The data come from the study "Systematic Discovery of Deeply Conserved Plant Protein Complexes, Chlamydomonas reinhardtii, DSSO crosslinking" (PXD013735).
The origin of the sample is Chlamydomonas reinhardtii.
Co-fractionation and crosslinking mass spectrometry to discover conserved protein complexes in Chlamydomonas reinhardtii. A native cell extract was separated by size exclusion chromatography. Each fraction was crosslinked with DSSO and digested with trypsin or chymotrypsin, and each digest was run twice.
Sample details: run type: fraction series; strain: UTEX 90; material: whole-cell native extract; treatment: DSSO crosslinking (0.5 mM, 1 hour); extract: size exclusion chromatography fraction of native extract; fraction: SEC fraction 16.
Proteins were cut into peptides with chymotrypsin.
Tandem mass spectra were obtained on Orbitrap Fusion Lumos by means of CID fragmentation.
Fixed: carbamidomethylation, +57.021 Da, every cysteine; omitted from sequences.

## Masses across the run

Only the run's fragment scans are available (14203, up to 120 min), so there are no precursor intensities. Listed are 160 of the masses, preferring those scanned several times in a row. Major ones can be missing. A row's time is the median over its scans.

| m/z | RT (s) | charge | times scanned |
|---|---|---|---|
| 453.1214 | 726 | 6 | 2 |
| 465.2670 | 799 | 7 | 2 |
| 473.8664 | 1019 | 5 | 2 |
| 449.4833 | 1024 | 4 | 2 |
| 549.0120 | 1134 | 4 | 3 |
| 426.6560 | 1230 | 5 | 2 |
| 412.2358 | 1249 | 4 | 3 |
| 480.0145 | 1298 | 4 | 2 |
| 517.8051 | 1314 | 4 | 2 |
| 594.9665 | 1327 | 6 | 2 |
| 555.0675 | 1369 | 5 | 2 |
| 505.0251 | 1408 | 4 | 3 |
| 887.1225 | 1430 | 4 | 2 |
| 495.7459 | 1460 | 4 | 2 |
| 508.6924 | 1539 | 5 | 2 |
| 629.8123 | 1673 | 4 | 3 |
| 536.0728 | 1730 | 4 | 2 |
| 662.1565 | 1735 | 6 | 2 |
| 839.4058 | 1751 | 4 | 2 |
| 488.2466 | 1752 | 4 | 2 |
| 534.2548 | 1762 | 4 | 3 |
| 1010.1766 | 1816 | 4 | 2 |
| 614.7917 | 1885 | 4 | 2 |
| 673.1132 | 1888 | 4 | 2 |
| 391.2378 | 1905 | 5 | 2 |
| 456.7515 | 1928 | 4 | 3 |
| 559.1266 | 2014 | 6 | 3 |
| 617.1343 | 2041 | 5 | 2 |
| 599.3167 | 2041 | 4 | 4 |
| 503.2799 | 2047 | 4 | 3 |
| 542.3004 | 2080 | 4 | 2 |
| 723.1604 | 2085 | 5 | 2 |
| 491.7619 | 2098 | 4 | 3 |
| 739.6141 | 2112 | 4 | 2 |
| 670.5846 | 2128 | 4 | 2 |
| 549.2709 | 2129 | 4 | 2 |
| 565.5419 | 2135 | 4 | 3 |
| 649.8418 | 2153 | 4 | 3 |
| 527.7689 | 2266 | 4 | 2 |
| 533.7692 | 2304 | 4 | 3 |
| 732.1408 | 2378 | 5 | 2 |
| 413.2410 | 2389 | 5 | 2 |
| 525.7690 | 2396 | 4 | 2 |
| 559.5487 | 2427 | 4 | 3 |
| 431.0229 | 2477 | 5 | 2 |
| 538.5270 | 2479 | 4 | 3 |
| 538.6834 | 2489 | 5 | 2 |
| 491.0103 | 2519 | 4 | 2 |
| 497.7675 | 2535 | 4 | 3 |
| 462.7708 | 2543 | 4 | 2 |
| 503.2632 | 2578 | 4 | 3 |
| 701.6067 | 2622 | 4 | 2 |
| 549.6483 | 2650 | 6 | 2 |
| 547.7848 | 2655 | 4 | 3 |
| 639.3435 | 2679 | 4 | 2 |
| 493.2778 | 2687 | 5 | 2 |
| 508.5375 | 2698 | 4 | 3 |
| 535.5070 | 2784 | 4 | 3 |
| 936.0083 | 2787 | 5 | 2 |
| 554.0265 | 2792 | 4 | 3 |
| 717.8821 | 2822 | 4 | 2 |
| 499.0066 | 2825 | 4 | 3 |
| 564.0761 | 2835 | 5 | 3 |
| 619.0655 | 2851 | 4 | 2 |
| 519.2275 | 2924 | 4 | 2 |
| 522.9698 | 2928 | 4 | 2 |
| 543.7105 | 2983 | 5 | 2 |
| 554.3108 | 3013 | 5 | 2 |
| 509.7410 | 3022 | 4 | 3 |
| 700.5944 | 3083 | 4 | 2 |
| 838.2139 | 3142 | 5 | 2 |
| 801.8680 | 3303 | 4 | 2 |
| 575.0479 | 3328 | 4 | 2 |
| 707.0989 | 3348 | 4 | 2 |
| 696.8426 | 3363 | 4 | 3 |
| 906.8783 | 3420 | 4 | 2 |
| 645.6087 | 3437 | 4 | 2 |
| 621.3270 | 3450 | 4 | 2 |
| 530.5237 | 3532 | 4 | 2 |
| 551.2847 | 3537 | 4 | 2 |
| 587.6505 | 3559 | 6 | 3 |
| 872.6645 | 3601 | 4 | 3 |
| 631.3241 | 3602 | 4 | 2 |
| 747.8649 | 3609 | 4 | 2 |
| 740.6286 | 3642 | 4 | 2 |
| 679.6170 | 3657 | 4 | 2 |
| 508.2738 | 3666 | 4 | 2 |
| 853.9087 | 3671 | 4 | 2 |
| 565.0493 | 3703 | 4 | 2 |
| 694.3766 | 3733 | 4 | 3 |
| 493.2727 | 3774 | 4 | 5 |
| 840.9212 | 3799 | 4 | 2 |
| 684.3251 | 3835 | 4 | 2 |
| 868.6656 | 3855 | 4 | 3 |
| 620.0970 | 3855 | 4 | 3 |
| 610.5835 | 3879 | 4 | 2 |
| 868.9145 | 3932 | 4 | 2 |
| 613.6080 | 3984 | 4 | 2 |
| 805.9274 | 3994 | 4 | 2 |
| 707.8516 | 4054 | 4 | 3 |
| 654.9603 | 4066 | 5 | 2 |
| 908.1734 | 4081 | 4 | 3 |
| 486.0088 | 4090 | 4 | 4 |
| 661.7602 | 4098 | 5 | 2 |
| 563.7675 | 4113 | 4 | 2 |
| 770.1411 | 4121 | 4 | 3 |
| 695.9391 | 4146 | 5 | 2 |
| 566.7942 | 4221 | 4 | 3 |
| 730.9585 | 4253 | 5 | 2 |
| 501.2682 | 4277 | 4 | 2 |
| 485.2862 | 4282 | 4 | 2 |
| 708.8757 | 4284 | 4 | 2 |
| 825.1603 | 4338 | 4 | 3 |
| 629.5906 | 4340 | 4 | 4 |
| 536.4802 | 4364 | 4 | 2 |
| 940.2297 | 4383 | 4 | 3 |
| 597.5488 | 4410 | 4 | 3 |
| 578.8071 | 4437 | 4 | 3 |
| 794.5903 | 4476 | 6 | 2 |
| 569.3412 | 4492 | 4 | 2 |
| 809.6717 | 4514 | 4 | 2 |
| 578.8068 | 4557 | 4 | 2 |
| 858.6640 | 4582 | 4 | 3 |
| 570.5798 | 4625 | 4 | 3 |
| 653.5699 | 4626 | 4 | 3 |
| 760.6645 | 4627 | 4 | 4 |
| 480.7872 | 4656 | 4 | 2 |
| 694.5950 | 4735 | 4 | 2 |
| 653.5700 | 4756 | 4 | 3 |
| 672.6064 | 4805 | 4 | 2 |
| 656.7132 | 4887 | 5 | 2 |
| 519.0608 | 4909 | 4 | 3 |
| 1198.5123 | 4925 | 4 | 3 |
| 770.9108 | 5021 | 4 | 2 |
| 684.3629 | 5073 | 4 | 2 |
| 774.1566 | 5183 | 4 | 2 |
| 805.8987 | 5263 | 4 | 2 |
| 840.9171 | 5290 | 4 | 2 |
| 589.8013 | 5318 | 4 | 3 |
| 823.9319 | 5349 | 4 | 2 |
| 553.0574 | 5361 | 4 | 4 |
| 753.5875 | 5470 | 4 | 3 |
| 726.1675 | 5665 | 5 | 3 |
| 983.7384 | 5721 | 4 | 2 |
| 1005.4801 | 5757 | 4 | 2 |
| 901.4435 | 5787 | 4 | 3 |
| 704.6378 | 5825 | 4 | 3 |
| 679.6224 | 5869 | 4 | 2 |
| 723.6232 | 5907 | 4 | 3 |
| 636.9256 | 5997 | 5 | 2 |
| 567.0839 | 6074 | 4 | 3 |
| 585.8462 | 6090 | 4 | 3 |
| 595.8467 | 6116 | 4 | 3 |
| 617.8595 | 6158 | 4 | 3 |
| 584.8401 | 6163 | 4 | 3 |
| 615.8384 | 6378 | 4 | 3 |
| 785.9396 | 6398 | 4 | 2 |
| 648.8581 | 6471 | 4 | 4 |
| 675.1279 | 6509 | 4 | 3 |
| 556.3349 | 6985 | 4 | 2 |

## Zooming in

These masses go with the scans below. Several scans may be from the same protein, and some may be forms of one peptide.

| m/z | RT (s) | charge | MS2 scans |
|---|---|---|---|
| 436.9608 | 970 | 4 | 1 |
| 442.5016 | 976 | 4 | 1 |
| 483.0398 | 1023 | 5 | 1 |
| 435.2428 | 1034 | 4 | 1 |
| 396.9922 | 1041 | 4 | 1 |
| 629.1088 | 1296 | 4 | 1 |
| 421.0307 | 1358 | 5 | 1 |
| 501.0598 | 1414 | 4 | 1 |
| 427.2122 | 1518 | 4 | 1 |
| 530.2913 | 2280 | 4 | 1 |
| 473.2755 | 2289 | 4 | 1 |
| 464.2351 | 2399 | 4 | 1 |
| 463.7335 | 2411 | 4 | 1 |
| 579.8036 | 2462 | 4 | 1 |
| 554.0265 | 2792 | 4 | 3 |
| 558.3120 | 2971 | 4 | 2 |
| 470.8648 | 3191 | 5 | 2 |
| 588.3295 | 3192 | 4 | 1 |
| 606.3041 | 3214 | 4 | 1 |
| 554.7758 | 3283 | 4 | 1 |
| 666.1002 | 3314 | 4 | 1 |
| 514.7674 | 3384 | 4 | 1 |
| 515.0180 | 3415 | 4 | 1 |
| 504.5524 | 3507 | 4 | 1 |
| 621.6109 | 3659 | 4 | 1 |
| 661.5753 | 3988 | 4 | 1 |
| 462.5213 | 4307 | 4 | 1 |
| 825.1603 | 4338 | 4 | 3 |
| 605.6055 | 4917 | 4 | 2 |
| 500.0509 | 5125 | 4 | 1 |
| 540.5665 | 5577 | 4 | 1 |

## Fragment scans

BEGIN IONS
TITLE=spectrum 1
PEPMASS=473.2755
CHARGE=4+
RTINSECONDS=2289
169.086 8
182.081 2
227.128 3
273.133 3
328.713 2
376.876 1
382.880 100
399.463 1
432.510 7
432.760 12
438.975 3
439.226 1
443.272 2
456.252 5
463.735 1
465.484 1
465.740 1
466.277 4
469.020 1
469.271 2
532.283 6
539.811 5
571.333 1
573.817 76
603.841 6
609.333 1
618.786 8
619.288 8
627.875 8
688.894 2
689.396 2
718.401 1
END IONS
Matched peaks: 182.081: y1+, 443.272: b4+, 466.277: y8++, 469.020: precursor-NH3++++, 469.271: precursor-NH3++++ M+1, 539.811: y9++, 571.333: b6+, 603.841: y10++, 688.894: y12++, 689.396: y12++ M+1, 718.401: y6-NH3+
Proposed sequence: RSAKAGLQFPVGRIARY
Assignment confidence: strong, 90%
Other possibilities: -
From: Histone H2A (H2A-II, P50567)

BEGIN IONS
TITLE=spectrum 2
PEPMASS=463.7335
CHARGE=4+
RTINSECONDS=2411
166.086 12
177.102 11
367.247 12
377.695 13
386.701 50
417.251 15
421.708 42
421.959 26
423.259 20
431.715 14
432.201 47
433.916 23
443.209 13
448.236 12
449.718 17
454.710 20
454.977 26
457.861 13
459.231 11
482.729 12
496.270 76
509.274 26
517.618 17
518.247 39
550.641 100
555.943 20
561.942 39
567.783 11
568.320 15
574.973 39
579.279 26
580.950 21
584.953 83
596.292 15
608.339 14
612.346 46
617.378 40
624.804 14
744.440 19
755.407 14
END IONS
Matched peaks: 166.086: y1+, 459.231: precursor-H2O++++, 482.729: y8++, 518.247: y9++, 555.943: y15+++, 567.783: y10++, 584.953: y16+++, 596.292: y11++, 624.804: y12++
Proposed sequence: VSRFNGGVAPDHSKSFF
Assignment confidence: very strong, 99%
Other possibilities: -
From: Crossover junction endonuclease MUS81-like HHH domain-containing protein (CHLRE_09g388726v5, A0A2K3DDZ0)

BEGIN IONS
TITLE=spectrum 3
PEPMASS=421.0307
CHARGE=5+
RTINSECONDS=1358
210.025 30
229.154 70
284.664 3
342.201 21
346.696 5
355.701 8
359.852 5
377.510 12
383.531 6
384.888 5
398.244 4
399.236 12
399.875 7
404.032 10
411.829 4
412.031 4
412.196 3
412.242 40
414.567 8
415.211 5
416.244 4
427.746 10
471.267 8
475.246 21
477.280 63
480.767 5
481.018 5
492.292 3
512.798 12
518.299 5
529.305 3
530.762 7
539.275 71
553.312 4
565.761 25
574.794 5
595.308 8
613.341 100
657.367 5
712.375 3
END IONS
Matched peaks: 342.201: b10+++, 359.852: y9+++, 383.531: y10+++, 384.888: b11+++, 427.746: b8++, 475.246: y8++, 477.280: b9++, 512.798: b10++, 530.762: y9-NH3++, 539.275: y9++, 574.794: y10++
Proposed sequence: GGRNIKVEVAQARAPRESY
Assignment confidence: weak, 60%
Other possibilities: -
From: RRM domain-containing protein (CHLRE_06g275100v5, A0A2K3DNK6), if the peptide is right

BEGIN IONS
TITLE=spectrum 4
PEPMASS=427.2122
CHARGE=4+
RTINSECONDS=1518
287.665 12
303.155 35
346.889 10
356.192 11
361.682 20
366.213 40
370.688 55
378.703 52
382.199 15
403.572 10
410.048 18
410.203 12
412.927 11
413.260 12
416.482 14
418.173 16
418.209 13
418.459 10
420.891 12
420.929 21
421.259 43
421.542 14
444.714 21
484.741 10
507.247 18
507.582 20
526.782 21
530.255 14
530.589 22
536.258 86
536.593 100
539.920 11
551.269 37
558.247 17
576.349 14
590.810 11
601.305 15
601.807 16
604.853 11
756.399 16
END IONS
Matched peaks: 303.155: b5++, 444.714: y8++, 507.247: y14+++, 507.582: y14+++ M+1, 536.258: y15+++, 536.593: y15+++ M+1, 551.269: b11++
Proposed sequence: VSRFN(+0.98)GGVAPDHSKSF
Assignment confidence: weak, 50%
Other possibilities: -
From: Crossover junction endonuclease MUS81-like HHH domain-containing protein (CHLRE_09g388726v5, A0A2K3DDZ0), if the peptide is right

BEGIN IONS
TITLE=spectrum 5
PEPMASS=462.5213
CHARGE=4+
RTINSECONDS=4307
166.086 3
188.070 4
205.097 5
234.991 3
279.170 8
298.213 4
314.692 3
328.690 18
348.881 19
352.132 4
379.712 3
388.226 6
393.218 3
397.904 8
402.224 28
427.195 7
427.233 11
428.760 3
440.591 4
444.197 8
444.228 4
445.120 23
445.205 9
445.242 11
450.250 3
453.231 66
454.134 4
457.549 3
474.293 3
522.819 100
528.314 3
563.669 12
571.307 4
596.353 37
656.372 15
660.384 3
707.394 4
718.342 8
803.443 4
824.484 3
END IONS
Matched peaks: 328.690: b7++, 348.881: y9+++, 393.218: b8-H2O++, 397.904: y10+++, 402.224: b8++, 440.591: y11+++, 474.293: y8++, 522.819: y9++, 528.314: b6+, 563.669: y15+++, 596.353: y10++, 656.372: b7+, 660.384: y11++, 803.443: b8+
Proposed sequence: SAKAGLQFPVGRIARYL
Assignment confidence: strong, 90%
Other possibilities: -
From: Histone H2A (H2A-II, P50567)

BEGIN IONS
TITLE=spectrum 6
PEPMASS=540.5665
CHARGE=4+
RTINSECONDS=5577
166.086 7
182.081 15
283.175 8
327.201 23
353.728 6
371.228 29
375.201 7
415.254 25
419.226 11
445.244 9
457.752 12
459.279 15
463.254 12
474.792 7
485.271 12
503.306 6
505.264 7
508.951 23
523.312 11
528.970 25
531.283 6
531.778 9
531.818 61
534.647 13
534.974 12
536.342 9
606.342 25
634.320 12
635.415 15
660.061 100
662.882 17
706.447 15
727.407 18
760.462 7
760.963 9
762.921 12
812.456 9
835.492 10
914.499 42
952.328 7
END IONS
Matched peaks: 182.081: y1+, 353.728: y6++, 474.792: y8++, 485.271: b4+, 508.951: b14+++, 536.342: y4+, 606.342: b11++, 635.415: y5+, 660.061: b18+++, 662.882: b12++, 706.447: y6+, 727.407: b13++, 762.921: b14++, 812.456: b15++, 835.492: y7+
Proposed sequence: KLNELSAREAVIEAVKILY
Assignment confidence: strong, 90%
Other possibilities: -
From: Proteasome subunit alpha type-3 (CHLRE_14g619550v5, A8HP17)

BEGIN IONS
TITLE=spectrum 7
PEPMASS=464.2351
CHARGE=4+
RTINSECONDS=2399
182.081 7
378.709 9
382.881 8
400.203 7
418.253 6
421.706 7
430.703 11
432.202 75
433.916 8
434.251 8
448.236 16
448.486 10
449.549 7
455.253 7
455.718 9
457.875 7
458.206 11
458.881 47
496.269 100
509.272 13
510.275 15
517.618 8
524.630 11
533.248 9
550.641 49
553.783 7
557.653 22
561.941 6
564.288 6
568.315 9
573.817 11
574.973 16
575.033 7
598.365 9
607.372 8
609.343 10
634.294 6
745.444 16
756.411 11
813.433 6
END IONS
Matched peaks: 182.081: y1+, 400.203: y6-CH4SO++, 432.202: y6++, 448.236: precursor-CH4SO++++, 448.486: precursor-CH4SO++++ M+1, 496.269: b8++, 553.783: b9++
Proposed sequence: (-17.03)-QERIRIPDDKM(+15.99)KYY
Assignment confidence: strong, 90%
Other possibilities: -
From: Geranylgeranyl diphosphate reductase, chloroplastic (CHLRE_01g050950v5, A8HNE8)

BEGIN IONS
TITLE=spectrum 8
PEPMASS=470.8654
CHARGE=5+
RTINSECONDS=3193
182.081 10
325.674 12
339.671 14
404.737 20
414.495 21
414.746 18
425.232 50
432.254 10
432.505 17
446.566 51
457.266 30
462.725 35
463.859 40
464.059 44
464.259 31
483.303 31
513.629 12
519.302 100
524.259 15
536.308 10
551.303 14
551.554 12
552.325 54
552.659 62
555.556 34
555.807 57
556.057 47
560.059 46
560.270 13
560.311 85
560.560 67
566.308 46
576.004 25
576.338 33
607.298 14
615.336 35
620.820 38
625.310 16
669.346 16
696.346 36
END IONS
Matched peaks: 339.671: b6-H2O++, 464.259: y8-NH3++, 519.302: y14+++, 524.259: b4+, 552.325: y15+++, 552.659: y15+++ M+1, 576.004: y16+++, 576.338: y16+++ M+1, 607.298: b5-H2O+, 625.310: b5+, 696.346: b6+
Proposed sequence: RYFGTAVGKARQAAKNEIEKL
Assignment confidence: weak, 60%
Other possibilities: -
From: Proteasome subunit alpha type-3 (CHLRE_14g619550v5, A8HP17), if the peptide is right

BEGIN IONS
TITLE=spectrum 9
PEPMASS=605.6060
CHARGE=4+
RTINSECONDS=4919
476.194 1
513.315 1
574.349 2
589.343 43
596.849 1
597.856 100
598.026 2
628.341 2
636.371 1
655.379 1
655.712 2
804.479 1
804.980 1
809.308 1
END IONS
Matched peaks: 513.315: y5+, 574.349: b16+++, 598.026: b17+++, 628.341: y6+, 636.371: b18+++, 655.379: b19+++, 655.712: b19+++ M+1, 804.479: b15++, 804.980: b15++ M+1
Proposed sequence: VGPTRELIQKSATIILADGPARL
Assignment confidence: weak, 60%
Other possibilities: -
From: Alpha-2-macroglobulin domain-containing protein (CHLRE_16g677205v5, A0A2K3CVV5), if the peptide is right

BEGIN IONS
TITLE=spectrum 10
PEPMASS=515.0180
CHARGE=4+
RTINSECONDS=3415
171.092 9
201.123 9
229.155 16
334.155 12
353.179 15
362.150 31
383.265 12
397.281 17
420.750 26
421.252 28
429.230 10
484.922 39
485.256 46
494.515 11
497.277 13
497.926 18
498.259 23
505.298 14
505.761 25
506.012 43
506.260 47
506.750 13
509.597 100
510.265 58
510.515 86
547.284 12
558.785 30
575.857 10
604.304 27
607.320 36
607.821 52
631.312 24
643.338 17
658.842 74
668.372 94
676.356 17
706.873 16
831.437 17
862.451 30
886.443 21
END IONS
Matched peaks: 201.123: y2-H2O+, 353.179: y7++, 429.230: y9-H2O++, 484.922: b14+++, 485.256: b14+++ M+1, 510.265: precursor-H2O++++, 510.515: precursor-NH3++++, 547.284: y5+, 604.304: y6+, 676.356: b13++
Proposed sequence: KIDDHM(+15.99)GIAIAGLTGDGRSL with an M+1 precursor
Assignment confidence: weak, 60%
Other possibilities: -
From: Proteasome endopeptidase complex (CHLRE_06g304300v5, A0A2K3DR83), if the peptide is right

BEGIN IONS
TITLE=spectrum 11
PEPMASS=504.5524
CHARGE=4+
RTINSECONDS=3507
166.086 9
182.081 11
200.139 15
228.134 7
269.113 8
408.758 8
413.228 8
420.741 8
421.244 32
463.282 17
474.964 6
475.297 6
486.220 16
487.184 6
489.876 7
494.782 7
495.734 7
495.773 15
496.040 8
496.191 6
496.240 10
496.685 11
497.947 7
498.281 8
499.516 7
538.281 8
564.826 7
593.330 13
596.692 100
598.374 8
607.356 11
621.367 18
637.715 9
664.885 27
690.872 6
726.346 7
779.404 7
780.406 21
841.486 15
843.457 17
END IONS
Matched peaks: 166.086: y1+, 200.139: a2+, 228.134: b2+, 474.964: b13+++, 475.297: b13+++ M+1, 593.330: y5+, 596.692: y16+++
Proposed sequence: NILEDGKKKVVVVGLKEF
Assignment confidence: weak, 60%
Other possibilities: -
From: Kinesin-like protein (CHLRE_09g386700v5, A0A2K3DCE9), if the peptide is right

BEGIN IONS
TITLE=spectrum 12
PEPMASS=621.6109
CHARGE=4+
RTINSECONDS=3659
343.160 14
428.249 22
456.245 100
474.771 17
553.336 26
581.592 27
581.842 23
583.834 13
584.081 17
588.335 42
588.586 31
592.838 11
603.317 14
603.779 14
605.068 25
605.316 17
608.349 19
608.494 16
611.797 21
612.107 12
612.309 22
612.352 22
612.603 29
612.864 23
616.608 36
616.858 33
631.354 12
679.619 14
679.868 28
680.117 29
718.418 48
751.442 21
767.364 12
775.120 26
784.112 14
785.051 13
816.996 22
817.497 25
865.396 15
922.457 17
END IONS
Matched peaks: 581.592: y21++++, 581.842: y21++++ M+1, 616.608: precursor-H2O++++, 616.858: precursor-NH3++++, 718.418: y19+++, 751.442: y20+++, 775.120: y21+++, 784.112: b22+++
Proposed sequence: GTAVGKARQAAKNEIEKLKLNEL with an M+2 precursor
Assignment confidence: weak, 45%
Other possibilities: -
From: Proteasome subunit alpha type-3 (CHLRE_14g619550v5, A8HP17), if the peptide is right

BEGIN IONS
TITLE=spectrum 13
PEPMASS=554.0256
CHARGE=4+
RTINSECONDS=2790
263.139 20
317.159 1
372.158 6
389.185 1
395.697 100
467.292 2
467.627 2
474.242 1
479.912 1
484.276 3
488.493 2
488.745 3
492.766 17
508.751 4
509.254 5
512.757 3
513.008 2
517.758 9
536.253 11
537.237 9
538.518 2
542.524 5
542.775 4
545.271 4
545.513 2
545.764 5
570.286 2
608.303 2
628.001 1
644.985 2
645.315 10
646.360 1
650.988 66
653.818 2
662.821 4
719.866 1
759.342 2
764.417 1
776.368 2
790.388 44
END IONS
Matched peaks: 263.139: y2+, 479.912: b14+++, 484.276: b5-NH3+, 488.745: y8++, 570.286: b16+++, 608.303: b17+++, 650.988: b18+++, 653.818: b13-H2O++, 662.821: b13++, 759.342: y6-NH3+, 776.368: y6+
Proposed sequence: TGKLTDGSKFDSSLDRNQPF
Assignment confidence: strong, 90%
Other possibilities: -
From: peptidylprolyl isomerase (CHLRE_11g479050v5, A8J746)

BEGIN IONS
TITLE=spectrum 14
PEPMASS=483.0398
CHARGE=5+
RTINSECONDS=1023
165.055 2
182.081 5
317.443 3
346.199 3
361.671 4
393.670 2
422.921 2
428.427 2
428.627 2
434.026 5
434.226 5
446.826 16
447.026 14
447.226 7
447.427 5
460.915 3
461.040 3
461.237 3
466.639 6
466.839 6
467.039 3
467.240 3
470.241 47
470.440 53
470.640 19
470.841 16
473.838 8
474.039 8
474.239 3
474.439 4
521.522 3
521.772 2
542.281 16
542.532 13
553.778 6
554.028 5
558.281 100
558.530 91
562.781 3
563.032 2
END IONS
Matched peaks: 182.081: y1+, 361.671: y6-CH4SO++, 393.670: y6++, 422.921: b10+++, 470.241: precursor-CH4SO^5, 470.440: precursor-CH4SO^5 M+1, 470.640: precursor-CH4SO^5 M+2, 470.841: precursor-CH4SO^5 M+3
Proposed sequence: RIVISRRRNDDEDAKEEM(+15.99)Y
Assignment confidence: weak, 60%
Other possibilities: -
From: Large ribosomal subunit protein eL31 (RPL31, P45841), if the peptide is right

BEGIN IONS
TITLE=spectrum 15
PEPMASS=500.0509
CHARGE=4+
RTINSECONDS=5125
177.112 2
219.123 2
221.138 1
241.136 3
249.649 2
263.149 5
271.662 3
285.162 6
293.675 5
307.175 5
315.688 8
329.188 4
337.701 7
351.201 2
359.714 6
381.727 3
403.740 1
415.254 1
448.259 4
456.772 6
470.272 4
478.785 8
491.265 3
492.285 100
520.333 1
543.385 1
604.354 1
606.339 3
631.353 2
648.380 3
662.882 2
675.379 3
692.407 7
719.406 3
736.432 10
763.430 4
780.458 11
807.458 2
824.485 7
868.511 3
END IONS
Matched peaks: 448.259: b8-NH3++, 456.772: b8++, 543.385: y5+, 606.339: b11++, 662.882: b12++
Proposed sequence: KLNELSAREAVIEAVKIL with an M+1 precursor
Assignment confidence: weak, 60%
Other possibilities: -
From: Proteasome subunit alpha type-3 (CHLRE_14g619550v5, A8HP17), if the peptide is right

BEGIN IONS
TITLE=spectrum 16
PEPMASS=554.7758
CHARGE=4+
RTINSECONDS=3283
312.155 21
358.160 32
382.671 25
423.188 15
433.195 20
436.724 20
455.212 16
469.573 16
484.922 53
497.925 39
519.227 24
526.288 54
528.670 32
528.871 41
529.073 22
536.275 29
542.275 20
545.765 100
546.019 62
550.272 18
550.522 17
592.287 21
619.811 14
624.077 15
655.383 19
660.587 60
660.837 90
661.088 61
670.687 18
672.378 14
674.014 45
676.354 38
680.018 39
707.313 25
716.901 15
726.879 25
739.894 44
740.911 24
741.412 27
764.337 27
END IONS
Matched peaks: 382.671: y7++, 433.195: y8++, 455.212: b4-NH3+, 484.922: b14+++, 542.275: b16+++, 550.272: precursor-H2O++++, 550.522: precursor-NH3++++, 592.287: y5+, 619.811: b12++, 676.354: b13++, 680.018: b20+++, 707.313: y6+, 726.879: b14++, 764.337: y7+
Proposed sequence: KIDDHM(+15.99)GIAIAGLTGDGRSLC
Assignment confidence: strong, 90%
Other possibilities: -
From: Proteasome endopeptidase complex (CHLRE_06g304300v5, A0A2K3DR83)

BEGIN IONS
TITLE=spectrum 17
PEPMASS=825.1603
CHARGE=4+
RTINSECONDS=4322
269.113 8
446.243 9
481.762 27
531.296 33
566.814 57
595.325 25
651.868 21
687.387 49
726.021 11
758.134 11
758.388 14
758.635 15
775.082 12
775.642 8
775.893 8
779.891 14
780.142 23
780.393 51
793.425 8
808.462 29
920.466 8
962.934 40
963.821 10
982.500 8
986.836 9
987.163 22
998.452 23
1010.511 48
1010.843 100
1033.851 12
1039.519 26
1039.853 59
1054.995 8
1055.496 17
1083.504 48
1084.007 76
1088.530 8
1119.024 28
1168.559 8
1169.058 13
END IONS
Matched peaks: 269.113: y2+, 446.243: b8++, 481.762: b9++, 531.296: b10++, 566.814: b11++, 595.325: b12++, 651.868: b13++, 687.387: b14++, 793.425: b16++, 962.934: y17++, 986.836: b28+++, 987.163: b28+++ M+1, 998.452: y18++, 1010.511: b29+++, 1010.843: b29+++ M+1, 1039.519: b30+++, 1039.853: b30+++ M+1, 1054.995: y19++, 1055.496: y19++ M+1, 1083.504: y20++, 1084.007: y20++ M+1, 1119.024: y21++, 1168.559: y22++, 1169.058: y22++ M+1
Proposed sequence: NIDRHVGVAVAGLAPDGRM(+15.99)VANRAWDEAASY
Assignment confidence: strong, 85%
Other possibilities: -
From: Proteasome subunit alpha type-3 (CHLRE_14g619550v5, A8HP17)

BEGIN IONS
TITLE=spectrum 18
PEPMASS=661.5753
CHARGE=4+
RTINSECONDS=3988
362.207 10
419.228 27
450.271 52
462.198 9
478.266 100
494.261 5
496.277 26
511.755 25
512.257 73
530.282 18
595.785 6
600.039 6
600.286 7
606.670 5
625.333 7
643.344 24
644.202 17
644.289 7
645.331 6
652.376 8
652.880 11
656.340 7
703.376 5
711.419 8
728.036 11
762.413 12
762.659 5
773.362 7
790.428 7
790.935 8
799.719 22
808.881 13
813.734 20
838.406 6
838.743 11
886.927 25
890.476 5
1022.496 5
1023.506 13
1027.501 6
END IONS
Matched peaks: 462.198: y4+, 600.039: y26++++, 600.286: y26++++ M+1, 703.376: y6+, 728.036: b24+++, 799.719: y26+++, 813.734: b27+++, 1027.501: b23++
Proposed sequence: FVPPSSGGGGGGQAAKDALGNDIKAGEW
Assignment confidence: weak, 60%
Other possibilities: -
From: Cytochrome b6-f complex iron-sulfur subunit, chloroplastic (petC, P49728), if the peptide is right

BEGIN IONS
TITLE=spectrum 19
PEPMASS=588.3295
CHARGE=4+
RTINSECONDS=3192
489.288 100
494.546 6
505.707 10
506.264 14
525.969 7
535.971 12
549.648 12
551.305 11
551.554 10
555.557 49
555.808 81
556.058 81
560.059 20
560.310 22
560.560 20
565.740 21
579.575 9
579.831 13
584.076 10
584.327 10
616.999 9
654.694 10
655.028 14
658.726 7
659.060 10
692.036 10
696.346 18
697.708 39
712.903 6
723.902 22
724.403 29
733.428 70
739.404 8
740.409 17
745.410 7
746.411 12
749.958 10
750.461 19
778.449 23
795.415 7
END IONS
Matched peaks: 535.971: b15+++, 584.076: precursor-NH3++++, 584.327: precursor-NH3++++ M+1, 616.999: b17+++, 654.694: b18+++, 655.028: b18+++ M+1, 696.346: b6+, 697.708: b19+++, 739.404: b14++, 740.409: b20+++, 745.410: y6+, 778.449: y14++, 795.415: b7+
Proposed sequence: RYFGTAVGKARQAAKNEIEKL
Assignment confidence: strong, 90%
Other possibilities: -
From: Proteasome subunit alpha type-3 (CHLRE_14g619550v5, A8HP17)

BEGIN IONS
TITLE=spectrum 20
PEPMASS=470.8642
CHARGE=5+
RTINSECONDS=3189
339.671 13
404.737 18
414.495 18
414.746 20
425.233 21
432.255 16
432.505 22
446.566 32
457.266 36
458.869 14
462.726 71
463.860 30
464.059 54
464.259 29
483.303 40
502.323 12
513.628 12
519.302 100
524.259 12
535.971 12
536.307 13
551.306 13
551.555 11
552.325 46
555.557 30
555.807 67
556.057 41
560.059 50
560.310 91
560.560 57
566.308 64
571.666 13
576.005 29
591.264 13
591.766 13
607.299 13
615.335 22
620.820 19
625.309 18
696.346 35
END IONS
Matched peaks: 339.671: b6-H2O++, 464.259: y8-NH3++, 502.323: y4+, 519.302: y14+++, 524.259: b4+, 535.971: b15+++, 536.307: b15+++ M+1, 552.325: y15+++, 576.005: y16+++, 607.299: b5-H2O+, 625.309: b5+, 696.346: b6+
Proposed sequence: RYFGTAVGKARQAAKNEIEKL
Assignment confidence: strong, 90%
Other possibilities: -
From: Proteasome subunit alpha type-3 (CHLRE_14g619550v5, A8HP17)

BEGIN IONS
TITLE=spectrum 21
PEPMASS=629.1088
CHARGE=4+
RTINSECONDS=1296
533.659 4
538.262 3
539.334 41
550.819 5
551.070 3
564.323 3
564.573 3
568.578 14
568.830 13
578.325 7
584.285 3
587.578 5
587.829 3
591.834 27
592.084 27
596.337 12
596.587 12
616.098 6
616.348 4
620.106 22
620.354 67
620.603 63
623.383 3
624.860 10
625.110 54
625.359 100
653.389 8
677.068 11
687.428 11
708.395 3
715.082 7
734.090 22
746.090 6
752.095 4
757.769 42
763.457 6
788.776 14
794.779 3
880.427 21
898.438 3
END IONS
Matched peaks: 538.262: b6-H2O+, 539.334: y13+++, 550.819: y19++++, 551.070: y19++++ M+1, 568.578: y20++++, 568.830: y20++++ M+1, 623.383: y10++, 624.860: precursor-NH3++++, 653.389: y16+++, 677.068: y17+++, 687.428: y11++, 715.082: y18+++, 734.090: y19+++, 752.095: b20+++, 757.769: y20+++, 763.457: y6+, 794.779: b21+++, 880.427: b9-H2O+, 898.438: b9+
Proposed sequence: ELAGNAARDNKKNRIVPRHIQL
Assignment confidence: very strong, 99%
Other possibilities: -
From: Histone H2A (H2A-II, P50567)

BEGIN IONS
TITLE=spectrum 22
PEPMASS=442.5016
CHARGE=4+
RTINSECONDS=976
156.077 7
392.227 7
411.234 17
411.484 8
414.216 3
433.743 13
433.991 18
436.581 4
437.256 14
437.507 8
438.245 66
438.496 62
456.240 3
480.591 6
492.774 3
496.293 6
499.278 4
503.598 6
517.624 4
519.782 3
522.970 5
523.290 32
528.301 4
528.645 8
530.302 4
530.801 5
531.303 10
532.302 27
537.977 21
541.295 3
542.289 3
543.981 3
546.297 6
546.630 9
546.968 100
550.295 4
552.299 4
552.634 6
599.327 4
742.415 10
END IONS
Matched peaks: 156.077: y1+, 392.227: y7++, 438.245: precursor-NH3++++, 438.496: precursor-NH3++++ M+1, 480.591: y12+++, 492.774: b8++, 519.782: b9-NH3++, 523.290: y13+++, 528.301: b9++, 537.977: b14+++, 546.968: y14+++, 599.327: y5+
Proposed sequence: KAKLREEEALSRTVH
Assignment confidence: very strong, 99%
Other possibilities: -
From: Kinesin-like protein (CHLRE_09g386700v5, A0A2K3DCE9)

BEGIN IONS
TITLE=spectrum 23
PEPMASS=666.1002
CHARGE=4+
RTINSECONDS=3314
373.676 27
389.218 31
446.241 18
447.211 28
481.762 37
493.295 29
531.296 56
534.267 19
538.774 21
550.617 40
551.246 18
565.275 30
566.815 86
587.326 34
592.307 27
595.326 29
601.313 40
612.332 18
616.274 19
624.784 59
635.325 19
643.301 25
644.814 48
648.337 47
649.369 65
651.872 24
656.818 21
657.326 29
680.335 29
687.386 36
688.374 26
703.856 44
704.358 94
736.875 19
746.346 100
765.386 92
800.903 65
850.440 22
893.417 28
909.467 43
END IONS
Relative to scan 17, the neutral mass is about 636.24 Da lighter. Shared peaks include that scan's b8++, b9++, b10++, b11++, b12++, b13++ and b14++. Shifted by that mass, divided by the ion's charge: that scan's y17++ to 644.814 (y11++ here), y18++ to 680.335 (y12++ here), y19++ to 736.875 (y13++ here), y20++ to 765.386 (y14++ here), y21++ to 800.903 (y15++ here).
Matched peaks: 446.241: b8++, 481.762: b9++, 531.296: b10++, 534.267: y15+++, 538.774: y9++, 566.815: b11++, 595.326: b12++, 644.814: y11++, 648.337: y12-CH4SO++, 651.872: b13++, 680.335: y12++, 687.386: b14++, 736.875: y13++, 765.386: y14++, 800.903: y15++, 850.440: y16++
Proposed sequence: NIDRHVGVAVAGLAPDGRM(+15.99)VANRAW
Assignment confidence: moderate, 80%
Other possibilities: NIDRHVGVAVAGLAPDGRMVANRAW(+15.99) (very weak, 10%)
Too few site-determining ions to place the modification firmly.
From: Proteasome subunit alpha type-3 (CHLRE_14g619550v5, A8HP17)

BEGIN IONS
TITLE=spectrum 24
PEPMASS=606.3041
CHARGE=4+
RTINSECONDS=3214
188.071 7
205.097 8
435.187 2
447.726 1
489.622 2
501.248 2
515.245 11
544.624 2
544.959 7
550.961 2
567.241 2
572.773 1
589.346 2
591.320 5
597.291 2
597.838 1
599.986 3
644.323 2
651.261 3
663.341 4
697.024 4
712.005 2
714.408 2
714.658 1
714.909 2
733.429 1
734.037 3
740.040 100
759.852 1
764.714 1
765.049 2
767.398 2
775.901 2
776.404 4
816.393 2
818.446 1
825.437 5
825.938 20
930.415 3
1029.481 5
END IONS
Matched peaks: 205.097: y1+, 435.187: y3+, 591.320: b16+++, 651.261: y5+, 663.341: b18+++, 697.024: b19+++, 740.040: b20+++, 816.393: y14-NH3++
Proposed sequence: KM(+15.99)ISPSNREVDVGKTLSETEW
Assignment confidence: weak, 60%
Other possibilities: -
From: Geranylgeranyl diphosphate reductase, chloroplastic (CHLRE_01g050950v5, A8HNE8), if the peptide is right

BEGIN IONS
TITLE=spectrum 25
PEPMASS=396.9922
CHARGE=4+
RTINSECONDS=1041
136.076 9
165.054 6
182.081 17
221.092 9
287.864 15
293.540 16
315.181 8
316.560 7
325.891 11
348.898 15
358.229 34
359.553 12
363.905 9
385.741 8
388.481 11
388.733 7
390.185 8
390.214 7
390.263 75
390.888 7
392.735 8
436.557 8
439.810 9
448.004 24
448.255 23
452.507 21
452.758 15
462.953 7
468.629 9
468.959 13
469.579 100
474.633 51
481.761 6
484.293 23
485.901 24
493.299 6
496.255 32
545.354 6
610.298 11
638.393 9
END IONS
Matched peaks: 136.076: Imm-Y, 182.081: y1+, 293.540: b7+++, 325.891: b8+++, 363.905: b9+++, 392.735: precursor-NH3++++, 439.810: b7++, 468.629: b11+++, 468.959: b11+++ M+1, 496.255: y3+, 545.354: b9++, 610.298: y4+, 638.393: b10++
Proposed sequence: KRVRKLPPNWKY
Assignment confidence: strong, 90%
Other possibilities: -
From: Small ribosomal subunit protein uS15 N-terminal domain-containing protein (CHLRE_07g331900v5, A8IGY1)

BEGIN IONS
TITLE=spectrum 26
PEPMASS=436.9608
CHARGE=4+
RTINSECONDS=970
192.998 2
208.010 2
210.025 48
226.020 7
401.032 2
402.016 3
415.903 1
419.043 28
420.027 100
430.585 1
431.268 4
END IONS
Matched peaks: no assignments
Proposed sequence: unidentified

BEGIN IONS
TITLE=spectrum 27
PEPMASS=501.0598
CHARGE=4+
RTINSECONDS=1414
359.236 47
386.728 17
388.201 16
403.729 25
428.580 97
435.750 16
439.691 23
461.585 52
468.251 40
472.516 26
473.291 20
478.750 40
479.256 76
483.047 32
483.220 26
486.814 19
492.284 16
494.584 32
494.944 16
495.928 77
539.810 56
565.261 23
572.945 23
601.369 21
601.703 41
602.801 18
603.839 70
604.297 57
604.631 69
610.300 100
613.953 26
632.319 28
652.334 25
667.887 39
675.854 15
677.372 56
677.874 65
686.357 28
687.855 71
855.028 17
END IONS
Matched peaks: no assignments
Proposed sequence: none found

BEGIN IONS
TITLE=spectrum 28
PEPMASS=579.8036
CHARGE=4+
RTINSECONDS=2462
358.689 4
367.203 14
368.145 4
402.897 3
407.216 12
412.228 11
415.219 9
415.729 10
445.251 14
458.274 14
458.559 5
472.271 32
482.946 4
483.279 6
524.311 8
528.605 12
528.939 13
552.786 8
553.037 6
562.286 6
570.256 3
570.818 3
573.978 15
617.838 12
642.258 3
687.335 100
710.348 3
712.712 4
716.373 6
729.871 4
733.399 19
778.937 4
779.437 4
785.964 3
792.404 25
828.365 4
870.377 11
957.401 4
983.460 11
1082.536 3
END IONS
Matched peaks: 358.689: b6-NH3++, 367.203: b6++, 407.216: b7-NH3++, 412.228: b11+++, 415.729: b7++, 445.251: b12+++, 458.559: y12+++, 472.271: b8++, 482.946: b13+++, 483.279: b13+++ M+1, 528.605: y14+++, 528.939: y14+++ M+1, 617.838: b11++, 687.335: y12++, 710.348: y6+, 716.373: b6-NH3+, 733.399: b6+, 792.404: y14++, 870.377: y7+, 983.460: y8+, 1082.536: y9+
Proposed sequence: KRVYGEPIPGHVLCERVGSY
Assignment confidence: strong, 90%
Other possibilities: -
From: Proteasome subunit alpha type-3 (CHLRE_14g619550v5, A8HP17)

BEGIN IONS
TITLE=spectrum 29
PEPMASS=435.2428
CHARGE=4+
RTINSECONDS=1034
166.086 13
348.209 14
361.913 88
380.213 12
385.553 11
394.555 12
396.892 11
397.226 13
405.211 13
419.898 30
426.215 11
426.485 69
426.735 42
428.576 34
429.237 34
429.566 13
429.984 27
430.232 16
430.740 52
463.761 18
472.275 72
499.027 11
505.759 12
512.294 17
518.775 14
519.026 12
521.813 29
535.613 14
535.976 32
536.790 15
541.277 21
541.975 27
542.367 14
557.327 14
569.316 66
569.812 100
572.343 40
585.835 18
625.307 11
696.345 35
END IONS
Against scan 20, the neutral mass is about 612.34 Da lighter. Recurring here: that scan's b5+ and b6+. Moved by the same mass, divided by the ion's charge: that scan's y15+++ to 348.209 (y10+++ here).
Matched peaks: 348.209: y10+++, 430.740: precursor-H2O++++, 463.761: y9-NH3++, 472.275: y9++, 521.813: y10++, 557.327: y11++, 625.307: b5+, 696.345: b6+
Proposed sequence: RYFGTAVGKARQAAKN
Assignment confidence: strong, 90%
Other possibilities: -
From: Proteasome subunit alpha type-3 (CHLRE_14g619550v5, A8HP17)

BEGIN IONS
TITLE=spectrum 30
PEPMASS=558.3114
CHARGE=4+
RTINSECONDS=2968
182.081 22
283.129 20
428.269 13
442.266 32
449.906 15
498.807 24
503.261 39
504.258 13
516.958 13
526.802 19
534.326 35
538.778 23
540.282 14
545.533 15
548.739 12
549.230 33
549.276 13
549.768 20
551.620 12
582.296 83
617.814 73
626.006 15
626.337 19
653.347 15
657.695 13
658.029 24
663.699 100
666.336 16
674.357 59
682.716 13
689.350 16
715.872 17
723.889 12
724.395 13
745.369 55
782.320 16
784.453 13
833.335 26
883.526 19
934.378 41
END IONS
Matched peaks: 442.266: b4+, 449.906: y13+++, 498.807: b9++, 503.261: y9++, 534.326: b10++, 538.778: y10++, 582.296: y11++, 617.814: y12++, 626.006: y18+++, 626.337: y18+++ M+1, 663.699: y19+++, 674.357: y13++, 723.889: y14++, 724.395: y14++ M+1, 784.453: b7+, 883.526: b8+
Proposed sequence: LQLSDKVVIASAGM(+15.99)QADRKAL
Assignment confidence: strong, 90%
Other possibilities: -
From: Proteasome subunit beta (CHLRE_26g756797v5, A0A2K3CN11)

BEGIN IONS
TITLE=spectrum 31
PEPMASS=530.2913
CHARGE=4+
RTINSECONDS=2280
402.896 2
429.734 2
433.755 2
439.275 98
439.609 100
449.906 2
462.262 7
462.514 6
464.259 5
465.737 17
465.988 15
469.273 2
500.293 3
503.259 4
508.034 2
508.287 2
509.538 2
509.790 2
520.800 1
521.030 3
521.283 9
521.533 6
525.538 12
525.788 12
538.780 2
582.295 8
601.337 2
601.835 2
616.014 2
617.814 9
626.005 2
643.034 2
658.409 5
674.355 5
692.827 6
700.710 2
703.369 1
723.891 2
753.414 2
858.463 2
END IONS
Matched peaks: 433.755: b8-NH3++, 449.906: y13+++, 469.273: b9-NH3++, 503.259: y9++, 525.538: precursor-H2O++++, 525.788: precursor-NH3++++, 538.780: y10++, 582.295: y11++, 617.814: y12++, 626.005: y18+++, 674.355: y13++, 723.891: y14++, 753.414: b7-NH3+
Proposed sequence: QLSDKVVIASAGM(+15.99)QADRKAL with an M+1 precursor
Assignment confidence: strong, 90%
Other possibilities: -
From: Proteasome subunit beta (CHLRE_26g756797v5, A0A2K3CN11)

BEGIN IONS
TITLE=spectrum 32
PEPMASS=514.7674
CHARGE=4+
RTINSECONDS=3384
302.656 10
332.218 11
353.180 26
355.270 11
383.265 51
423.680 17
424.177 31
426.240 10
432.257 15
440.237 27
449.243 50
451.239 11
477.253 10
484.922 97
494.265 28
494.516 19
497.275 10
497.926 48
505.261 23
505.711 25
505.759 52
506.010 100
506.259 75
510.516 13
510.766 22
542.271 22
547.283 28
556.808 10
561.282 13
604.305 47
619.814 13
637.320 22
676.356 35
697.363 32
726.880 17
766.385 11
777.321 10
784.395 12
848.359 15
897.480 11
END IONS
Relative to scan 16, the neutral mass is about 160.03 Da lighter. Recurring here: scan 16's b12++, b13++, b14++, b14+++ and b16+++. Shifted by that mass, divided by the ion's charge: that scan's y5+ to 432.257 (y4+ here), y6+ to 547.283 (y5+ here), y7+ to 604.305 (y6+ here), y7++ to 302.656 (y6++ here), y8++ to 353.180 (y7++ here).
Matched peaks: 302.656: y6++, 353.180: y7++, 432.257: y4+, 451.239: b13+++, 484.922: b14+++, 510.516: precursor-NH3++++, 510.766: precursor-NH3++++ M+1, 542.271: b16+++, 547.283: y5+, 556.808: y12-H2O++, 561.282: b17+++, 604.305: y6+, 619.814: b12++, 676.356: b13++, 726.880: b14++, 784.395: y16-NH3++
Proposed sequence: KIDDHM(+15.99)GIAIAGLTGDGRSL
Assignment confidence: strong, 90%
Other possibilities: -
From: Proteasome endopeptidase complex (CHLRE_06g304300v5, A0A2K3DR83)

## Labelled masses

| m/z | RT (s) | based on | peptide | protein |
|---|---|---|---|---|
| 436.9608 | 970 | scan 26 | not assigned | - |
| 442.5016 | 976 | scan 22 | KAKLREEEALSRTVH | Kinesin-like protein (A0A2K3DCE9) |
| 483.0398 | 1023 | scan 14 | RIVISRRRNDDEDAKEEM(+15.99)Y (uncertain) | RPL31, if the peptide is right |
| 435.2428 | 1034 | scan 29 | RYFGTAVGKARQAAKN | Proteasome subunit alpha type-3 (A8HP17) |
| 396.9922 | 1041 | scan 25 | KRVRKLPPNWKY | Small ribosomal subunit protein uS15 N-terminal domain-containing protein (A8IGY1) |
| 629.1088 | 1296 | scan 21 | ELAGNAARDNKKNRIVPRHIQL | H2A-II |
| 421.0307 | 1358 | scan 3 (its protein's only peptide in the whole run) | GGRNIKVEVAQARAPRESY (uncertain) | RRM domain-containing protein (A0A2K3DNK6), if the peptide is right (rests on one peptide) |
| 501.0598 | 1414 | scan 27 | not assigned | - |
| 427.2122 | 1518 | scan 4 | VSRFN(+0.98)GGVAPDHSKSF (only a guess) | Crossover junction endonuclease MUS81-like HHH domain-containing protein (A0A2K3DDZ0), if the peptide is right |
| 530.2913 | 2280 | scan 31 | QLSDKVVIASAGM(+15.99)QADRKAL with an M+1 precursor | Proteasome subunit beta (A0A2K3CN11) |
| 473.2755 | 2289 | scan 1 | RSAKAGLQFPVGRIARY | H2A-II |
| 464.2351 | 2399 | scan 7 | (-17.03)-QERIRIPDDKM(+15.99)KYY | Geranylgeranyl diphosphate reductase, chloroplastic (A8HNE8) |
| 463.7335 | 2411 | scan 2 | VSRFNGGVAPDHSKSFF | Crossover junction endonuclease MUS81-like HHH domain-containing protein (A0A2K3DDZ0) |
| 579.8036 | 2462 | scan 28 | KRVYGEPIPGHVLCERVGSY | Proteasome subunit alpha type-3 (A8HP17) |
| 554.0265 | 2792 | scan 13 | TGKLTDGSKFDSSLDRNQPF | peptidylprolyl isomerase (A8J746) |
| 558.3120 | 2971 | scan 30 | LQLSDKVVIASAGM(+15.99)QADRKAL | Proteasome subunit beta (A0A2K3CN11) |
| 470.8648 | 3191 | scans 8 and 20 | RYFGTAVGKARQAAKNEIEKL | Proteasome subunit alpha type-3 (A8HP17) |
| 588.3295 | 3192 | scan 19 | RYFGTAVGKARQAAKNEIEKL | Proteasome subunit alpha type-3 (A8HP17) |
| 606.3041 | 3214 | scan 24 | KM(+15.99)ISPSNREVDVGKTLSETEW (uncertain) | Geranylgeranyl diphosphate reductase, chloroplastic (A8HNE8), if the peptide is right |
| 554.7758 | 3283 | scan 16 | KIDDHM(+15.99)GIAIAGLTGDGRSLC | Proteasome endopeptidase complex (A0A2K3DR83) |
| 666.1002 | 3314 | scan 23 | NIDRHVGVAVAGLAPDGRM(+15.99)VANRAW (site uncertain) | Proteasome subunit alpha type-3 (A8HP17) |
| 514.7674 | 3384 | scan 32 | KIDDHM(+15.99)GIAIAGLTGDGRSL | Proteasome endopeptidase complex (A0A2K3DR83) |
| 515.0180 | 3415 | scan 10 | KIDDHM(+15.99)GIAIAGLTGDGRSL with an M+1 precursor (uncertain) | Proteasome endopeptidase complex (A0A2K3DR83), if the peptide is right |
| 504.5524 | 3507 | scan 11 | NILEDGKKKVVVVGLKEF (uncertain) | Kinesin-like protein (A0A2K3DCE9), if the peptide is right |
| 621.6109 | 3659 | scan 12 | GTAVGKARQAAKNEIEKLKLNEL with an M+2 precursor (only a guess) | Proteasome subunit alpha type-3 (A8HP17), if the peptide is right |
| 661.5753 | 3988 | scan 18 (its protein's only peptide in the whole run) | FVPPSSGGGGGGQAAKDALGNDIKAGEW (uncertain) | petC, if the peptide is right (rests on one peptide) |
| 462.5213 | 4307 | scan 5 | SAKAGLQFPVGRIARYL | H2A-II |
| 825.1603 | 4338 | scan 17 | NIDRHVGVAVAGLAPDGRM(+15.99)VANRAWDEAASY | Proteasome subunit alpha type-3 (A8HP17) |
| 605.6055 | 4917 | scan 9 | VGPTRELIQKSATIILADGPARL (uncertain) | Alpha-2-macroglobulin domain-containing protein (A0A2K3CVV5), if the peptide is right |
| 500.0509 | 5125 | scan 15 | KLNELSAREAVIEAVKIL with an M+1 precursor (uncertain) | Proteasome subunit alpha type-3 (A8HP17), if the peptide is right |
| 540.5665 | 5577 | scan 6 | KLNELSAREAVIEAVKILY | Proteasome subunit alpha type-3 (A8HP17) |

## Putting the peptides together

- Scans 1, 5 and 21: 3 peptides of Histone H2A (H2A-II, P50567). These scans cover residues 17-34 and 64-85 of its 129 residues.
- Scans 6, 17, 19, 20, 23, 28 and 29: 6 peptides of Proteasome subunit alpha type-3 (CHLRE_14g619550v5, A8HP17). These scans cover residues 69-119 and 159-198 of its 249 residues. Scans 8, 12 and 15 may belong here too.
- Scans 16 and 32: 2 peptides of Proteasome endopeptidase complex (CHLRE_06g304300v5, A0A2K3DR83). These scans cover residues 40-60 of its 255 residues. Scan 10 may belong here too.
- Scans 30 and 31: 2 peptides of Proteasome subunit beta (CHLRE_26g756797v5, A0A2K3CN11). These scans cover residues 73-93 of its 246 residues.